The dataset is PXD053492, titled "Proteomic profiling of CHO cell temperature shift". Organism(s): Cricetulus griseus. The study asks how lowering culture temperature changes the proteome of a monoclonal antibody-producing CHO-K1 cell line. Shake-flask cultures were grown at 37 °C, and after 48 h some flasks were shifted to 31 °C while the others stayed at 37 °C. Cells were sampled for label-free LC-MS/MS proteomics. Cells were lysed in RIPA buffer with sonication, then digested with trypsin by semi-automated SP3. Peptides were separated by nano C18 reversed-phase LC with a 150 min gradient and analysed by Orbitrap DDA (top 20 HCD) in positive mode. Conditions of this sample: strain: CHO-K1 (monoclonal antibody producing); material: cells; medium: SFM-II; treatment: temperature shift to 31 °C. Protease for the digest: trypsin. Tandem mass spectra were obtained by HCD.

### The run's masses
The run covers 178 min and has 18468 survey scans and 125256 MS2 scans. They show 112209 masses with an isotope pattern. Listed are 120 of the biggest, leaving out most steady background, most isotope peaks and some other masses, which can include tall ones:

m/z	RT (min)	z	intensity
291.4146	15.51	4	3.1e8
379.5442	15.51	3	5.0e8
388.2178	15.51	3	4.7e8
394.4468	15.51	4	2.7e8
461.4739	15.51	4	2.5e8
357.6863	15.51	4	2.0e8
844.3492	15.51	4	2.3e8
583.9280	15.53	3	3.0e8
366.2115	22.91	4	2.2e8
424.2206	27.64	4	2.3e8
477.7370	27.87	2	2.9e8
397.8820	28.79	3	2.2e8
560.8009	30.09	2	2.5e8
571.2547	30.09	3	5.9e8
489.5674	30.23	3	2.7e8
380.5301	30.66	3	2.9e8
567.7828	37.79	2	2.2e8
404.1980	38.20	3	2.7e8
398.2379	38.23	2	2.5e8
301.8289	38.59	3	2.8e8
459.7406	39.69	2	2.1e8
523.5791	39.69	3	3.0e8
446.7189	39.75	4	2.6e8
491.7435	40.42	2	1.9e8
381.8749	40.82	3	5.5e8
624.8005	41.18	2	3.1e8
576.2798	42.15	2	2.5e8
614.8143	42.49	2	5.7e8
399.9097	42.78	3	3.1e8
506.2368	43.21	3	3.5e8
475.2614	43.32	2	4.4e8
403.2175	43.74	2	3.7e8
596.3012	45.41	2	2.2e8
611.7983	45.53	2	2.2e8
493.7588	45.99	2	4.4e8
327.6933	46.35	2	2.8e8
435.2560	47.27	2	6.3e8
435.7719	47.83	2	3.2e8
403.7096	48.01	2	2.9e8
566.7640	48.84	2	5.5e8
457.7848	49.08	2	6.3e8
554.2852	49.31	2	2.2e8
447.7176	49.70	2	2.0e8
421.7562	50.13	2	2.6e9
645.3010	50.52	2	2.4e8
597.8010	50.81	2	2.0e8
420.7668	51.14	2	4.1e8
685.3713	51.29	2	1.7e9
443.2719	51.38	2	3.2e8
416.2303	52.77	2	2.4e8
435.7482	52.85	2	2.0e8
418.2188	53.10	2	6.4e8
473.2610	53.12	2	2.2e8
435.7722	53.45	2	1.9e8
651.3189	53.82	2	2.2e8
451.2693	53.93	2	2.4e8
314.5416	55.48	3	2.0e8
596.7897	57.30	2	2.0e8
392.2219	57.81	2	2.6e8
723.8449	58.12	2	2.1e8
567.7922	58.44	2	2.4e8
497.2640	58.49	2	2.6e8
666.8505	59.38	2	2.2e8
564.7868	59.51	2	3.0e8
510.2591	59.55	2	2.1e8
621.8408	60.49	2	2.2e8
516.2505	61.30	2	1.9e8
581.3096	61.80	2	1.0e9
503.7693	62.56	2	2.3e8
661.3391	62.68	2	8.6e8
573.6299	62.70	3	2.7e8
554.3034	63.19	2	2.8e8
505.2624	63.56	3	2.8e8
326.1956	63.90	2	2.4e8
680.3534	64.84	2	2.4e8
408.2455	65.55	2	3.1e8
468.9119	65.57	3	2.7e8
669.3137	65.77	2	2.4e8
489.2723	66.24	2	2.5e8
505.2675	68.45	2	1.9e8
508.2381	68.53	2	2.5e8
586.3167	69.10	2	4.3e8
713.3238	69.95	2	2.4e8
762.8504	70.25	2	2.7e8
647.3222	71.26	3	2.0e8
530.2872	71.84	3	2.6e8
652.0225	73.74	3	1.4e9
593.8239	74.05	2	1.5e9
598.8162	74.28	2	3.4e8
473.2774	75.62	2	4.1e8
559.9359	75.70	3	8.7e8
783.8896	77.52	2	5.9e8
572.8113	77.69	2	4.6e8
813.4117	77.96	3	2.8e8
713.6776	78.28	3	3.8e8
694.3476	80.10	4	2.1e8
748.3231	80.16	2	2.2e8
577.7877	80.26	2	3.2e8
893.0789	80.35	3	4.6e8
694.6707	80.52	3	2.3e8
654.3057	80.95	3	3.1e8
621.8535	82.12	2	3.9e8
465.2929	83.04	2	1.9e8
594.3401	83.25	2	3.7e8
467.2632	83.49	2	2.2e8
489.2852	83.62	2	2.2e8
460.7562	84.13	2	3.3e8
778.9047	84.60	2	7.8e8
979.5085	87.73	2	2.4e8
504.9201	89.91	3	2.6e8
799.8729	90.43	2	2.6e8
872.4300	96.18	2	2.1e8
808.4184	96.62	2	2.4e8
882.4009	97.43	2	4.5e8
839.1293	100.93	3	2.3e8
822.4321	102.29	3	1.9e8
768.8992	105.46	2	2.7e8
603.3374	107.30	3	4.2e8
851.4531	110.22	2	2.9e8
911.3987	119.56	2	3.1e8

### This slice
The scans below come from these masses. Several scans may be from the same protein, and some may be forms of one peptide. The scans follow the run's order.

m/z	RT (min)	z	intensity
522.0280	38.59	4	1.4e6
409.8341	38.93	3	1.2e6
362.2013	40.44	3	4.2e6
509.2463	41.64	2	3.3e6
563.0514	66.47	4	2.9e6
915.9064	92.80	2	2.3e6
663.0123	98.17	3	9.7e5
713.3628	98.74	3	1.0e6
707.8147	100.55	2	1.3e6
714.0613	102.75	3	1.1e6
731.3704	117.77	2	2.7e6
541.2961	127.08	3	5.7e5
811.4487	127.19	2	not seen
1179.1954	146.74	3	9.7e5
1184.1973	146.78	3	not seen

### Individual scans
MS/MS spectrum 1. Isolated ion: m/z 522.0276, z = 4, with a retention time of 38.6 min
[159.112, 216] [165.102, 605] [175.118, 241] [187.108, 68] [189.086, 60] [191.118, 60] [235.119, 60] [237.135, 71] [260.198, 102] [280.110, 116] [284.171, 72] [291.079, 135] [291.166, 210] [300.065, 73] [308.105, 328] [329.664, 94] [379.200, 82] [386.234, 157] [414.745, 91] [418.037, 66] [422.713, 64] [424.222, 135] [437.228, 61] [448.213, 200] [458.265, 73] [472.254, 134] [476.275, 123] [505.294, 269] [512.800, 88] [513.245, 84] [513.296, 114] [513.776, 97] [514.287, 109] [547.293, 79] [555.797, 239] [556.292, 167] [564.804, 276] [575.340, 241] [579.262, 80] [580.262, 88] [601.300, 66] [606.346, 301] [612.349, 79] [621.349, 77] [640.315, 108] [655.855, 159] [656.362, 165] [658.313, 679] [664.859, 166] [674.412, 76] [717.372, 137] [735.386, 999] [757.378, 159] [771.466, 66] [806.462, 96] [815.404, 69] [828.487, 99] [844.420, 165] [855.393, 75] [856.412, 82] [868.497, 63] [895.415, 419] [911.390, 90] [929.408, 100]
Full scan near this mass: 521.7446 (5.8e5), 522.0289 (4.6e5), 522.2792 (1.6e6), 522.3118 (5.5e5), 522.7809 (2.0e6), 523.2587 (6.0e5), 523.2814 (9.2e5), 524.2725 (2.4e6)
Suggested sequence: KGTKPPSPYATLSVGETSHK [high]
Protein: Extended synaptotagmin-1 (Esyt1, A0A8C2MCB3)
Fragment ions: 284.171 = y2 | 329.664 = y6²⁺ | 379.200 = y7²⁺ | 422.713 = y8²⁺ | 472.254 = y4 | 514.287 = b10²⁺ | 555.797 = b11-H2O²⁺ | 556.292 = b11-NH3²⁺ | 564.804 = b11²⁺ | 601.300 = y5 | 612.349 = b12-H2O²⁺ | 621.349 = b12²⁺ | 640.315 = y6-H2O | 655.855 = b13-H2O²⁺ | 656.362 = b13-NH3²⁺ | 658.313 = y6 | 664.859 = b13²⁺ | 757.378 = y7 | 844.420 = y8
Apparently also in the isolation window: ESGPVVETVK, 2+, precursor 522.78. Ions: 476.275 = y4 | 575.340 = y5 | 674.412 = y6 | 771.466 = y7 | 828.487 = y8

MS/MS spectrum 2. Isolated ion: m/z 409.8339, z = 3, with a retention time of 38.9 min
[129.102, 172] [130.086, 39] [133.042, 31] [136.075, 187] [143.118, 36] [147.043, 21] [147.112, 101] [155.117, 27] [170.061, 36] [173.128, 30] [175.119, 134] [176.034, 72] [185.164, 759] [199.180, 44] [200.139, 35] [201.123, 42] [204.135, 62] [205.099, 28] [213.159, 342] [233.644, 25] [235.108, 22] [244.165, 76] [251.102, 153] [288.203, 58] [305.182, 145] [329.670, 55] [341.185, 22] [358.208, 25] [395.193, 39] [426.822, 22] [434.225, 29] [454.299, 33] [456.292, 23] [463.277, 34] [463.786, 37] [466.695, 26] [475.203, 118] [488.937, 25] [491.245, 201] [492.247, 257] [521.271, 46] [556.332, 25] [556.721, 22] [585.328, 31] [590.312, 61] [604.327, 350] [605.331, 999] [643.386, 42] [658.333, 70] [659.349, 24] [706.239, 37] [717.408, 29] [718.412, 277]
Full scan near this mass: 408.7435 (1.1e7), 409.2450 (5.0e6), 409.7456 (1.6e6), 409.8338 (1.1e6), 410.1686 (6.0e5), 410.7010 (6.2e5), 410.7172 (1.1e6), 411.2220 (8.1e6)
Suggested sequence: DYC[Carbamidomethyl]MHYNPK [very high]
Protein: Ubiquitin carboxyl-terminal hydrolase 50 (I79_003493, G3H045)
Fragment ions: 129.102 = y1-H2O | 130.086 = y1-NH3 | 133.042 = imm(C(cam)) | 136.075 = imm(Y) | 147.112 = y1 | 244.165 = y2 | 251.102 = a2 | 329.670 = y5²⁺ | 341.185 = y3-NH3 | 358.208 = y3 | 395.193 = y6²⁺ | 466.695 = y7-NH3²⁺ | 475.203 = y7²⁺ | 521.271 = y4 | 658.333 = y5
Apparently also in the isolation window: VLLGETGK, 2+, precursor 408.74. Ions: 204.135 = y2 | 213.159 = b2 | 305.182 = y3 | 434.225 = y4 | 491.245 = y5 | 604.327 = y6 | 717.408 = y7

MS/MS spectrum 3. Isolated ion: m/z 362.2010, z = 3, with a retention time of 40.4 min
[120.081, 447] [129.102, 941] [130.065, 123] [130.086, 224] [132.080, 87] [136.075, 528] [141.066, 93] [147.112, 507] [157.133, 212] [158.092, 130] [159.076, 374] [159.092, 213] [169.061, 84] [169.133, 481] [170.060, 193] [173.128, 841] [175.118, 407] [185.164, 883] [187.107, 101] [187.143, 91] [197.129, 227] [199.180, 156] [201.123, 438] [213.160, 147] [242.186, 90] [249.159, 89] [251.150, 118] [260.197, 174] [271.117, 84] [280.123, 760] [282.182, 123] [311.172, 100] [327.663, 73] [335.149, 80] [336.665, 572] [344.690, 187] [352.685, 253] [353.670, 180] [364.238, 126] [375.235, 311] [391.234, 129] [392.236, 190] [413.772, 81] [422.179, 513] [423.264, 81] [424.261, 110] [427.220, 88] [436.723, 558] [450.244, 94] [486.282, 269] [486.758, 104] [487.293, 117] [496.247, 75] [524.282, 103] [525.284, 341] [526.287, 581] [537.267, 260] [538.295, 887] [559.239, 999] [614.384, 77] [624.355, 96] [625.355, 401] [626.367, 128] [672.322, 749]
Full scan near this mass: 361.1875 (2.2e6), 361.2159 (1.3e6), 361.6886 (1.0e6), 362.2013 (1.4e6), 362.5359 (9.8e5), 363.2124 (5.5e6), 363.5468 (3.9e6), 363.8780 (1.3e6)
Suggested sequence: LVSIIHSC[Carbamidomethyl]R [very high]
Protein: Extended synaptotagmin-1 (Esyt1, A0A8C2MCB3)
Fragment ions: 158.092 = y1-NH3 | 175.118 = y1 | 185.164 = a2 | 213.160 = b2 | 271.117 = y4-H2O²⁺ | 280.123 = y4²⁺ | 282.182 = b3-H2O | 327.663 = y5-H2O²⁺ | 335.149 = y2 | 336.665 = y5²⁺ | 422.179 = y3 | 436.723 = y7²⁺ | 559.239 = y4 | 672.322 = y5

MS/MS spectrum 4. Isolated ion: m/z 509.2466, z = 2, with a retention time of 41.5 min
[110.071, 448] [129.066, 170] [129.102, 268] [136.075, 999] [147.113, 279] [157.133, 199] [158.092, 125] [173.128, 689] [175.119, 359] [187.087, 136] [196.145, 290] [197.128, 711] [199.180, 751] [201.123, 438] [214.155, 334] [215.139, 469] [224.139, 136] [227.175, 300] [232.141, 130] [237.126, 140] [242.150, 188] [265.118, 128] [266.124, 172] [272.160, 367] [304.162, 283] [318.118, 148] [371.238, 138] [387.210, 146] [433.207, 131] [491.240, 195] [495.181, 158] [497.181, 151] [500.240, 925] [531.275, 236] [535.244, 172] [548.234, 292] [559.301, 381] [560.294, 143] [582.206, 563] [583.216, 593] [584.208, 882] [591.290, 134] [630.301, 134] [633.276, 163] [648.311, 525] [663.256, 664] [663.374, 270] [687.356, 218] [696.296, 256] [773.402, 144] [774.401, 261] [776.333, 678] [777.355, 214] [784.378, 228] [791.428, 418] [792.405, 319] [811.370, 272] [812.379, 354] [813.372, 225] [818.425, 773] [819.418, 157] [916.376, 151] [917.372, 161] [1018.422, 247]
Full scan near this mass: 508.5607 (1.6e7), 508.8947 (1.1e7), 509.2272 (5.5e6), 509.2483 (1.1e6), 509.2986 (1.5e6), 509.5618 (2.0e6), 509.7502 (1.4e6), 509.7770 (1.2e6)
Suggested sequence: QLLDDEER [very high]
Protein: Extended synaptotagmin-1 (Esyt1, A0A8C2MCB3)
Fragment ions: 158.092 = y1-NH3 | 175.119 = y1 | 214.155 = a2 | 224.139 = b2-H2O | 242.150 = b2 | 304.162 = y2 | 433.207 = y3 | 500.240 = precursor-H2O²⁺ | 548.234 = y4 | 663.256 = y5 | 776.333 = y6

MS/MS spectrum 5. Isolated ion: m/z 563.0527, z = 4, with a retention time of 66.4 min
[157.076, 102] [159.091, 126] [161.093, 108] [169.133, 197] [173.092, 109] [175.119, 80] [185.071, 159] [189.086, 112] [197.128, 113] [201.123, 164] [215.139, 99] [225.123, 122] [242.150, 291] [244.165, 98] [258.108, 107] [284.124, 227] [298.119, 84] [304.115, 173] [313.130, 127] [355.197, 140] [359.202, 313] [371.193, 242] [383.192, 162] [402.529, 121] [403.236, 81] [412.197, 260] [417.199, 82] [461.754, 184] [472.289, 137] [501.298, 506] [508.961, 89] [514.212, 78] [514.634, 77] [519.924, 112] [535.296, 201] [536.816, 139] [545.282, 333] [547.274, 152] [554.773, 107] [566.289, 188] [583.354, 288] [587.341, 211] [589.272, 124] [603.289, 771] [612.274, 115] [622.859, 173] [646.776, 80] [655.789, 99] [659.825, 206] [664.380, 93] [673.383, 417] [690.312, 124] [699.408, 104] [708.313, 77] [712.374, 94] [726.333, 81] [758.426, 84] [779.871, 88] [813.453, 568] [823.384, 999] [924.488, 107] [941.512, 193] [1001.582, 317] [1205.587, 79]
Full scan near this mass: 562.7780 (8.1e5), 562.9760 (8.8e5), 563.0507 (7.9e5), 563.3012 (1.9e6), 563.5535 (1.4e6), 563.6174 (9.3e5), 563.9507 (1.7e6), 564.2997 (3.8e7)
Suggested sequence: TSDIFGSPVTATAPLAHPNKPK [very high]
Protein: Jupiter microtubule associated homolog 2 isoform X2 (Jpt2, A0A8C2MYN5)
Fragment ions: 161.093 = a2 | 189.086 = b2 | 244.165 = y2 | 304.115 = b3 | 417.199 = b4 | 501.298 = y9²⁺ | 514.634 = y15³⁺ | 536.816 = y10²⁺ | 583.354 = y5 | 587.341 = y11²⁺ | 622.859 = y12²⁺ | 664.380 = y13-H2O²⁺ | 673.383 = y13²⁺ | 690.312 = b7-H2O | 708.313 = b7 | 1001.582 = y9
Apparently also in the isolation window: LQELPDAVPHGEMPR, 3+, precursor 563.62. Ions: 175.119 = y1 | 242.150 = b2 | 371.193 = b3 | 589.272 = y5 | 726.333 = y6 | 823.384 = y7

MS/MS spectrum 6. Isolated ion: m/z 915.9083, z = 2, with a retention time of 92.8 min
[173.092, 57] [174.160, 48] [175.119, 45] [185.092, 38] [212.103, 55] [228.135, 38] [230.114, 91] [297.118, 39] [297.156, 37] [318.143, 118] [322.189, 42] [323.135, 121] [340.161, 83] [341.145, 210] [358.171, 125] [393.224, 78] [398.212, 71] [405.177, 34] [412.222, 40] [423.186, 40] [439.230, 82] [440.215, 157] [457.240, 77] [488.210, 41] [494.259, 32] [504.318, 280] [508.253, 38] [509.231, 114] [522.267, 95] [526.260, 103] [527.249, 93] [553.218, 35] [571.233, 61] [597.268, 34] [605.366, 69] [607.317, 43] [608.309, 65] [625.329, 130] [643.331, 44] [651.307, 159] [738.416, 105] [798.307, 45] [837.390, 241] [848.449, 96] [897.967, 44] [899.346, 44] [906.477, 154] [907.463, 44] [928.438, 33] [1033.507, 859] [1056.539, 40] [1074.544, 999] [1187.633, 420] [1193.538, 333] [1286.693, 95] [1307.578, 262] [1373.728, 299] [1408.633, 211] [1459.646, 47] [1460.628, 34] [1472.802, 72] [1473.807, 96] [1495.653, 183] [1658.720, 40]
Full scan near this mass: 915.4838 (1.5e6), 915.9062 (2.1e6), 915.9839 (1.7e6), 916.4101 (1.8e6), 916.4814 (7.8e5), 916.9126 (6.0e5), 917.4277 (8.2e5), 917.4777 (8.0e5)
Suggested sequence: ATYSTNC[Carbamidomethyl]PVWEEAFR [very high]
Protein: Extended synaptotagmin-1 (Esyt1, A0A8C2MCB3)
Fragment ions: 173.092 = b2 | 175.119 = y1 | 318.143 = b3-H2O | 322.189 = y2 | 393.224 = y3 | 405.177 = b4-H2O | 423.186 = b4 | 508.253 = y8-H2O²⁺ | 522.267 = y4 | 597.268 = y9²⁺ | 651.307 = y5 | 798.307 = b7 | 837.390 = y6 | 1033.507 = y8 | 1193.538 = y9 | 1307.578 = y10 | 1408.633 = y11 | 1495.653 = y12 | 1658.720 = y13
Apparently also in the isolation window: QTQVSVLPEGGETPLFK, 2+, precursor 915.48. Ions: 230.114 = b2 | 358.171 = b3 | 457.240 = b4 | 504.318 = y4 | 605.366 = y5 | 848.449 = y8 | 1074.544 = y10 | 1187.633 = y11 | 1286.693 = y12 | 1373.728 = y13 | 1472.802 = y14

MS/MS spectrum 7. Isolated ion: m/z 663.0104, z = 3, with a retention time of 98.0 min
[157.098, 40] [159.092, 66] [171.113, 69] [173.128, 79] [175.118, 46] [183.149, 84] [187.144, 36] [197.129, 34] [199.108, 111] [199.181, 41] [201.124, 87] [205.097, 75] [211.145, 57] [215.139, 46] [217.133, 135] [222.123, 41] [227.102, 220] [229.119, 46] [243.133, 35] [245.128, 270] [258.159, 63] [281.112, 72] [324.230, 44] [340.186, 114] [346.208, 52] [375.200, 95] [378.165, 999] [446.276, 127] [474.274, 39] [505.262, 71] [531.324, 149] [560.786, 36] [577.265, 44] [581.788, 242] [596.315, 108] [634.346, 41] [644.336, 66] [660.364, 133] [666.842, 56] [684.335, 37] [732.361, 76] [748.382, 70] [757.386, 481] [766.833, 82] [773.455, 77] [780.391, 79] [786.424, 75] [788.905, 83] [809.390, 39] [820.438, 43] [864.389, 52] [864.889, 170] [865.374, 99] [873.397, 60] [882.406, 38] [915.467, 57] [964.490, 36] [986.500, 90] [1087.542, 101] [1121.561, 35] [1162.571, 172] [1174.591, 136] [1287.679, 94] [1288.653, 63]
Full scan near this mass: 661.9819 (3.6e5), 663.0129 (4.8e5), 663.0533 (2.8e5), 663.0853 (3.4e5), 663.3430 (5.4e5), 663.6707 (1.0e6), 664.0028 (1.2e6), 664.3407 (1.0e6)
Suggested sequence: GLFGVPELSTAEGFHVAQK [very high]
Protein: Mitochondrial intermediate peptidase (Mipep, G3H8R2)
Fragment ions: 171.113 = b2 | 340.186 = int PEL | 346.208 = y3 | 375.200 = b4 | 446.276 = a5 | 474.274 = b5 | 644.336 = y12²⁺ | 748.382 = y14-H2O²⁺ | 757.386 = y14²⁺ | 786.424 = y7 | 915.467 = y8 | 986.500 = y9 | 1087.542 = y10 | 1174.591 = y11 | 1287.679 = y12

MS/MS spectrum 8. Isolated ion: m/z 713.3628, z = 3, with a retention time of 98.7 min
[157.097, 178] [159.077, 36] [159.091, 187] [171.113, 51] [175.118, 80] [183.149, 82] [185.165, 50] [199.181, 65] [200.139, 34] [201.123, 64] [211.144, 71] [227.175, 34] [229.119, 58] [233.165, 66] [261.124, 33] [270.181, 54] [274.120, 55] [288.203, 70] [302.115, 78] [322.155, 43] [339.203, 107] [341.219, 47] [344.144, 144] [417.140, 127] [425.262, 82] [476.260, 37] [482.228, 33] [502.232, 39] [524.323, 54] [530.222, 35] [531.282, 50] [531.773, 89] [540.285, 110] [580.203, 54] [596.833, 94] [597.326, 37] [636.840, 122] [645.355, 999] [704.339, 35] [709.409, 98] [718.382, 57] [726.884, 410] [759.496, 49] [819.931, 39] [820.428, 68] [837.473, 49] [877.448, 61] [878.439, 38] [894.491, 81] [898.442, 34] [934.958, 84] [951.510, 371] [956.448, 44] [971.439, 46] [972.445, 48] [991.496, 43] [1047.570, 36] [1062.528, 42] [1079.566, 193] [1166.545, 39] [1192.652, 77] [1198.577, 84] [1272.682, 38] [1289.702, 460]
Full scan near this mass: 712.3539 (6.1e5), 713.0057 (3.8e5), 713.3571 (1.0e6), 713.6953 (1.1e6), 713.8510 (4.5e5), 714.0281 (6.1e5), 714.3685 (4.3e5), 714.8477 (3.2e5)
Suggested sequence: GVLDDWYPLQGGQGQVHLR [very high]
Protein: Extended synaptotagmin-1 (Esyt1, A0A8C2MCB3)
Fragment ions: 157.097 = b2 | 159.091 = imm(W) | 175.118 = y1 | 183.149 = int PL-CO | 201.123 = int LD-CO | 211.144 = int PL | 229.119 = int LD | 261.124 = int YP | 270.181 = b3 | 274.120 = int DW-CO | 288.203 = y2 | 302.115 = int DW | 339.203 = int PLQ | 344.144 = int LDD | 417.140 = int DDW | 425.262 = y3 | 476.260 = y9²⁺ | 482.228 = b5-H2O | 524.323 = y4 | 530.222 = int LDDW | 531.773 = y10-NH3²⁺ | 540.285 = y10²⁺ | 580.203 = int DDWY | 596.833 = y11²⁺ | 636.840 = y12-NH3²⁺ | 645.355 = y12²⁺ | 709.409 = y6 | 718.382 = y13-NH3²⁺ | 726.884 = y13²⁺ | 819.931 = y14²⁺ | 820.428 = y7-NH3 | 837.473 = y7 | 877.448 = y15²⁺ | 894.491 = y8 | 934.958 = y16²⁺ | 951.510 = y9 | 991.496 = y17²⁺ | 1062.528 = y10-NH3 | 1079.566 = y10 | 1192.652 = y11 | 1272.682 = y12-NH3 | 1289.702 = y12

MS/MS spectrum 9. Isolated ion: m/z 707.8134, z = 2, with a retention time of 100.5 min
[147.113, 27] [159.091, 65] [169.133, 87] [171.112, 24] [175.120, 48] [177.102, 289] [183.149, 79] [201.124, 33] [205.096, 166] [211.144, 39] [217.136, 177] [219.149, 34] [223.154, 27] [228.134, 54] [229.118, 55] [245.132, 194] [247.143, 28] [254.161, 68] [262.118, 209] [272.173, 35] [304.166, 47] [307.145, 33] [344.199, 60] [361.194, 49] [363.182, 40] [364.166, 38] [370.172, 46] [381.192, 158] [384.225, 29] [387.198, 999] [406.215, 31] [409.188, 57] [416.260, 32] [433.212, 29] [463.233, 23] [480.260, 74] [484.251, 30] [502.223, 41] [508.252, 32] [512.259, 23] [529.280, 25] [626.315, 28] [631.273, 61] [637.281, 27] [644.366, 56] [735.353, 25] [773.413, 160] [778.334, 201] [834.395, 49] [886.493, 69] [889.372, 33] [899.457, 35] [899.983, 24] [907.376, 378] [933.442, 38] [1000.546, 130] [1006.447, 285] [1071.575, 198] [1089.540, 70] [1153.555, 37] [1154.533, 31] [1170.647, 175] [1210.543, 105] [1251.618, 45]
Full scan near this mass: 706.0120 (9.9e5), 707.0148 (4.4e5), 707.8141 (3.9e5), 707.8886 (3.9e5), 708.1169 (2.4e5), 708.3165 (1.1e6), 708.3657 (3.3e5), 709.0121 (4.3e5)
Suggested sequence: GFGFVEFEDPRD [very high]
Protein: Serine/arginine-rich splicing factor 5 (Srsf5, A0A9J7G145)
Fragment ions: 177.102 = a2 | 201.124 = int VE-CO | 205.096 = b2 | 219.149 = int FV-CO | 229.118 = int VE | 247.143 = int FV | 254.161 = int PR | 262.118 = b3 | 304.166 = int GFV | 370.172 = y3-NH3 | 381.192 = a4 | 387.198 = y3 | 409.188 = b4 | 480.260 = a5 | 502.223 = y4 | 508.252 = b5 | 631.273 = y5 | 778.334 = y6 | 889.372 = y7-H2O | 907.376 = y7 | 1006.447 = y8 | 1210.543 = y10

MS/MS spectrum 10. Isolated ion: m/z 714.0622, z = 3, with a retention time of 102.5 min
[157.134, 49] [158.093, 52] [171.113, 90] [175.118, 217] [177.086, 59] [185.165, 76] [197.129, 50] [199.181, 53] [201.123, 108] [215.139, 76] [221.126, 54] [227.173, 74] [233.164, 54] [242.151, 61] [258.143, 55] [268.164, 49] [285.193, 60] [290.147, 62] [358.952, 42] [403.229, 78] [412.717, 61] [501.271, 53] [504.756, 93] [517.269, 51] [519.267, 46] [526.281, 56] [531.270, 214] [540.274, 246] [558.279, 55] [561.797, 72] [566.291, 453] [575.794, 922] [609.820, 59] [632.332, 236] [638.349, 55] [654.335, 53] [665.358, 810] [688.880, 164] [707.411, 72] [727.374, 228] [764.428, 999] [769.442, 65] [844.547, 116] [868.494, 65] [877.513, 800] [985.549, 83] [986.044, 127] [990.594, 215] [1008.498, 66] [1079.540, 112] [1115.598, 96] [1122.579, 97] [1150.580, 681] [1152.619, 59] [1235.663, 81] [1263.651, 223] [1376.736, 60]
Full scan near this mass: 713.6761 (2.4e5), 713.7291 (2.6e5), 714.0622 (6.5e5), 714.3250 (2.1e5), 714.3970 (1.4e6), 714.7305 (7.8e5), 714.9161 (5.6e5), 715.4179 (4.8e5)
Suggested sequence: GISSRPEPPSAAILVVYLDR [very high]
Protein: Extended synaptotagmin-1 (Esyt1, A0A8C2MCB3)
Fragment ions: 158.093 = y1-NH3 | 171.113 = b2 | 175.118 = y1 | 199.181 = int IL-CO | 201.123 = int IS | 227.173 = int IL | 258.143 = b3 | 290.147 = y2 | 403.229 = y3 | 412.717 = b8²⁺ | 501.271 = b5 | 504.756 = b10²⁺ | 531.270 = b11-H2O²⁺ | 540.274 = b11²⁺ | 566.291 = y4 | 575.794 = b12²⁺ | 632.332 = b13²⁺ | 665.358 = y5 | 688.880 = b14²⁺ | 707.411 = y13²⁺ | 727.374 = b7 | 764.428 = y6 | 877.513 = y7 | 985.549 = y18²⁺ | 986.044 = y18²⁺+i | 990.594 = y8 | 1008.498 = b10 | 1079.540 = b11 | 1122.579 = a12 | 1150.580 = b12 | 1235.663 = a13 | 1263.651 = b13 | 1376.736 = b14

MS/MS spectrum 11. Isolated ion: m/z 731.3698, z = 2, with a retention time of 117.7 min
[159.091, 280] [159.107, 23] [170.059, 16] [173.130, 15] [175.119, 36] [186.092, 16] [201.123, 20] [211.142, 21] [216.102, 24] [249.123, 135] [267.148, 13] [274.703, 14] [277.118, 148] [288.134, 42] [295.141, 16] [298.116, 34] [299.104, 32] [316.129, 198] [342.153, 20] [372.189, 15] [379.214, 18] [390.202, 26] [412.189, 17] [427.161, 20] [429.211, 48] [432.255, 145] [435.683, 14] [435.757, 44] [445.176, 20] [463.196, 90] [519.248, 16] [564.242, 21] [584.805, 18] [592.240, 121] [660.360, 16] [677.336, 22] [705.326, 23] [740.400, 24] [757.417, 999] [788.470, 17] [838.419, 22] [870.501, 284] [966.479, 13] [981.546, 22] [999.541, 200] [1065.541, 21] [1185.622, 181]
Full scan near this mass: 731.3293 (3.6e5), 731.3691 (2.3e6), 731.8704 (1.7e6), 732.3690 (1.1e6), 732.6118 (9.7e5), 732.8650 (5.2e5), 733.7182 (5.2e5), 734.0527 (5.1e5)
Suggested sequence: FEWELPLDGSLR [very high]
Protein: Extended synaptotagmin-1 (Esyt1, A0A8C2MCB3)
Fragment ions: 159.091 = imm(W) | 173.130 = int SL-CO | 175.119 = y1 | 201.123 = int SL | 211.142 = int LP | 249.123 = a2 | 277.118 = b2 | 288.134 = int EW-CO | 298.116 = int EW-H2O | 316.129 = int EW | 379.214 = y7²⁺ | 429.211 = int WEL | 432.255 = y4 | 435.757 = y8²⁺ | 463.196 = b3 | 564.242 = a4 | 584.805 = y10-NH3²⁺ | 592.240 = b4 | 660.360 = y6 | 705.326 = b5 | 740.400 = y7-NH3 | 757.417 = y7 | 870.501 = y8 | 981.546 = y9-H2O | 999.541 = y9 | 1185.622 = y10

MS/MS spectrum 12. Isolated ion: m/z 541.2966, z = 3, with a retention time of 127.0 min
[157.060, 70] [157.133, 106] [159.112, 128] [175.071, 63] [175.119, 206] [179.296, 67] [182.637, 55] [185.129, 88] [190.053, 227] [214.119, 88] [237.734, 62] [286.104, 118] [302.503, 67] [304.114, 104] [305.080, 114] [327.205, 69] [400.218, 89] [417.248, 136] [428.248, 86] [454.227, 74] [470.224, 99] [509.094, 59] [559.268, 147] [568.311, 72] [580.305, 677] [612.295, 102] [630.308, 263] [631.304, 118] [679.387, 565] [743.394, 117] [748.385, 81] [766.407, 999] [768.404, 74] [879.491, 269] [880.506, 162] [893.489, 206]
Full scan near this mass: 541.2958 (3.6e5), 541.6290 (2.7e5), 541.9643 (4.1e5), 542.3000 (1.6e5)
Suggested sequence: SSELAAALLSVYLER [very high]
Protein: Extended synaptotagmin-1 (Esyt1, A0A8C2MCB3)
Fragment ions: 157.060 = b2-H2O | 157.133 = int LA-CO | 175.071 = b2 | 175.119 = y1 | 185.129 = int LA | 214.119 = int AAA | 286.104 = b3-H2O | 304.114 = b3 | 327.205 = int LAAA | 400.218 = y3-NH3 | 417.248 = y3 | 470.224 = b5-H2O | 559.268 = b6 | 580.305 = y4 | 612.295 = b7-H2O | 630.308 = b7 | 743.394 = b8 | 766.407 = y6 | 879.491 = y7

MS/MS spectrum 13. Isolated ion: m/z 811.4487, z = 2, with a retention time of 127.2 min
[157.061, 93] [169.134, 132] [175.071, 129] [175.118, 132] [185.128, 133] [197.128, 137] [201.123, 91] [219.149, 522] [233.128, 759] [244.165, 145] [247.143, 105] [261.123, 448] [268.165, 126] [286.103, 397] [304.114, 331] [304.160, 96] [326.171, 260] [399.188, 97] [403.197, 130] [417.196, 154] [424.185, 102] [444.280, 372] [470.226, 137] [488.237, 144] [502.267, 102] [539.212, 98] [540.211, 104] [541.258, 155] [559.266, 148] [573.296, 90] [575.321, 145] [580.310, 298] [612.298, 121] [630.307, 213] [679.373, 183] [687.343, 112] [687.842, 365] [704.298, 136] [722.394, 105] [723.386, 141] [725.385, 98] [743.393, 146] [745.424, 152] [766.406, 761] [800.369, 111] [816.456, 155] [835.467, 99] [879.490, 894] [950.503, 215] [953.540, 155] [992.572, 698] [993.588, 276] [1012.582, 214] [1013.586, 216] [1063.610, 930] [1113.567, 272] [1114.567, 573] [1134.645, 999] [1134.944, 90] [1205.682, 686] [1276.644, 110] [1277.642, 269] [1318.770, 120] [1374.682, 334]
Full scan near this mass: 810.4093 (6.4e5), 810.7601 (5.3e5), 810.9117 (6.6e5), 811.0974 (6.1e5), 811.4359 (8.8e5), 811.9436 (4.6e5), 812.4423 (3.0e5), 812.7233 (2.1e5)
The same neutral mass as scan 12, in a different charge state and at about the same time. Recurring here: scan 12's b3, b6, b7, b8, y1, y4, y6 and y7.
Suggested sequence: SSELAAALLSVYLER [high]
Protein: Extended synaptotagmin-1 (Esyt1, A0A8C2MCB3)
Fragment ions: 157.061 = b2-H2O | 175.071 = b2 | 175.118 = y1 | 185.128 = int LA | 201.123 = int LS | 286.103 = b3-H2O | 304.114 = b3 | 304.160 = y2 | 399.188 = b4-H2O | 417.196 = b4 | 470.226 = b5-H2O | 488.237 = b5 | 541.258 = b6-H2O | 559.266 = b6 | 580.310 = y4 | 612.298 = b7-H2O | 630.307 = b7 | 679.373 = y5 | 725.385 = b8-H2O | 743.393 = b8 | 766.406 = y6 | 879.490 = y7 | 992.572 = y8 | 1063.610 = y9 | 1134.645 = y10 | 1205.682 = y11 | 1318.770 = y12
Apparently also in the isolation window: FVPYYDLFMPSLK, 2+, precursor 810.41. Ions: 247.143 = b2 | 444.280 = y4 | 575.321 = y5 | 835.467 = y7 | 950.503 = y8 | 1113.567 = y9

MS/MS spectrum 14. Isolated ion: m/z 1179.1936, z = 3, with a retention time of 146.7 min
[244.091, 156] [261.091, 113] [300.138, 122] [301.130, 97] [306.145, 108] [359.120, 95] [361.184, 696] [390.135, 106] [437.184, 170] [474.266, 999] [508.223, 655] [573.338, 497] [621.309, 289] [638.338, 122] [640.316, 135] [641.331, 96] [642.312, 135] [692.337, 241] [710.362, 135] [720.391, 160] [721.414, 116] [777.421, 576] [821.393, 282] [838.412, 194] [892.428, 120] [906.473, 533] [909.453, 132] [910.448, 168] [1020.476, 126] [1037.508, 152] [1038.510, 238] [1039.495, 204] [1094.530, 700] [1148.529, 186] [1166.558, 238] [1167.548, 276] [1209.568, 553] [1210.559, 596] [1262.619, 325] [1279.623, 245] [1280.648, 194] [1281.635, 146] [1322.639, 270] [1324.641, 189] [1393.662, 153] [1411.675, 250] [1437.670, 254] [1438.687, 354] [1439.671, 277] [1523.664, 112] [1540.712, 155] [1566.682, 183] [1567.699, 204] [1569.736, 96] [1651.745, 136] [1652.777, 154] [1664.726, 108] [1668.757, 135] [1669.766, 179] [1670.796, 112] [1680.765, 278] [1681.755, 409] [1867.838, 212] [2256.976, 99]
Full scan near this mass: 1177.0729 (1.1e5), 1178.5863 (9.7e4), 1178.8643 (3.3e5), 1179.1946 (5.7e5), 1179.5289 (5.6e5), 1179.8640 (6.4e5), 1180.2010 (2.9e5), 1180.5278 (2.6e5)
Suggested sequence: QPPMALAEAEQLMEEWN[Deamidated]EDLDGMEGFVLEGR [low]; alternatively QPPMALAEAEQLMEEWNEDLDGMEGFVLEGR as its M+1 isotope [very low]
The 1 Da shift has two readings: isotope or deamidation.
Protein: Protein flightless-1 homolog (Flii, A0A9J7GCW7), if the peptide is right
Fragment ions, taking the likeliest candidate: 261.091 = int ME | 300.138 = int PMA | 306.145 = b3-NH3 | 361.184 = y3 | 390.135 = int MEE | 437.184 = b4-NH3 | 474.266 = y4 | 508.223 = b5-NH3 | 573.338 = y5 | 621.309 = b6-NH3 | 638.338 = b6 | 692.337 = b7-NH3 | 720.391 = y6 | 777.421 = y7 | 821.393 = b8-NH3 | 838.412 = b8 | 892.428 = b9-NH3 | 906.473 = y8 | 909.453 = b9 | 1020.476 = b10-H2O | 1037.508 = y9 | 1038.510 = b10 | 1094.530 = y10 | 1148.529 = b11-H2O | 1166.558 = b11 | 1209.568 = y11 | 1262.619 = b12-NH3 | 1279.623 = b12 | 1322.639 = y12 | 1393.662 = b13-NH3 | 1437.670 = y13 | 1566.682 = y14 | 1567.699 = y14+i | 1651.745 = b15-NH3 | 1664.726 = y15-NH3 | 1668.757 = b15 | 1669.766 = b15+i | 1681.755 = y15 | 1867.838 = y16 | 2256.976 = y19

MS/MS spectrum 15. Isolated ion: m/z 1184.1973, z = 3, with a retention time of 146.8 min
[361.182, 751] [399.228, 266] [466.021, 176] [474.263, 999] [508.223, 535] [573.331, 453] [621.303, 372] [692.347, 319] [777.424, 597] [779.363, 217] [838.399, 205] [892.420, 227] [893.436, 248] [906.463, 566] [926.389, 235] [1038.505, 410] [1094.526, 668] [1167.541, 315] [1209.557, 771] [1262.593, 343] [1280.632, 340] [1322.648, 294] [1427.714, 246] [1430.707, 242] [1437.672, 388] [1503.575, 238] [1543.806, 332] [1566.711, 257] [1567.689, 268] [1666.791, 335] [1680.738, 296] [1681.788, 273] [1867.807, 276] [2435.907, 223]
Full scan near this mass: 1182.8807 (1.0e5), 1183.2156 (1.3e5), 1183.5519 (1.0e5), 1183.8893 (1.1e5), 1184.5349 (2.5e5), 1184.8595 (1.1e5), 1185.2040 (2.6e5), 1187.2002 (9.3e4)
Suggested sequence: QPPMALAEAEQLM[Oxidation]EEWNEDLDGMEGFVLEGR [high]
Protein: Protein flightless-1 homolog (Flii, A0A9J7GCW7)
Fragment ions: 361.182 = y3 | 474.263 = y4 | 508.223 = b5-NH3 | 573.331 = y5 | 621.303 = b6-NH3 | 692.347 = b7-NH3 | 777.424 = y7 | 838.399 = b8 | 892.420 = b9-NH3 | 906.463 = y8 | 1038.505 = b10 | 1094.526 = y10 | 1209.557 = y11 | 1262.593 = b12-NH3 | 1322.648 = y12 | 1437.672 = y13 | 1566.711 = y14 | 1680.738 = y15

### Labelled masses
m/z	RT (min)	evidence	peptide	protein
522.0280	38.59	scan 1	KGTKPPSPYATLSVGETSHK	Esyt1
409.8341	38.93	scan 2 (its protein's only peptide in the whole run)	DYC[Carbamidomethyl]MHYNPK	Ubiquitin carboxyl-terminal hydrolase 50 (G3H045) (rests on one peptide)
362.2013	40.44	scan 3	LVSIIHSC[Carbamidomethyl]R	Esyt1
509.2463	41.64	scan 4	QLLDDEER	Esyt1
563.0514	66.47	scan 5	TSDIFGSPVTATAPLAHPNKPK	Jpt2
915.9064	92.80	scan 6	ATYSTNC[Carbamidomethyl]PVWEEAFR	Esyt1
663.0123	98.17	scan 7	GLFGVPELSTAEGFHVAQK	Mipep
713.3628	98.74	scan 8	GVLDDWYPLQGGQGQVHLR	Esyt1
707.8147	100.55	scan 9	GFGFVEFEDPRD	Srsf5
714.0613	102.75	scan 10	GISSRPEPPSAAILVVYLDR	Esyt1
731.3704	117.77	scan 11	FEWELPLDGSLR	Esyt1
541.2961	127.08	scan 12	SSELAAALLSVYLER	Esyt1
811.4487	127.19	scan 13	SSELAAALLSVYLER	Esyt1
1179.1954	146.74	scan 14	QPPMALAEAEQLMEEWN[Deamidated]EDLDGMEGFVLEGR (uncertain)	Flii, if the peptide is right
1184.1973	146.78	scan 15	QPPMALAEAEQLM[Oxidation]EEWNEDLDGMEGFVLEGR	Flii

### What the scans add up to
- Scans 1, 3, 4, 6, 8, 10, 11, 12 and 13: 8 peptides of Extended synaptotagmin-1 (Esyt1, A0A8C2MCB3). These scans cover residues 98-105, 418-436, 458-477, 507-521, 780-794, 802-821, 976-984 and 1029-1040 of its 1092 residues.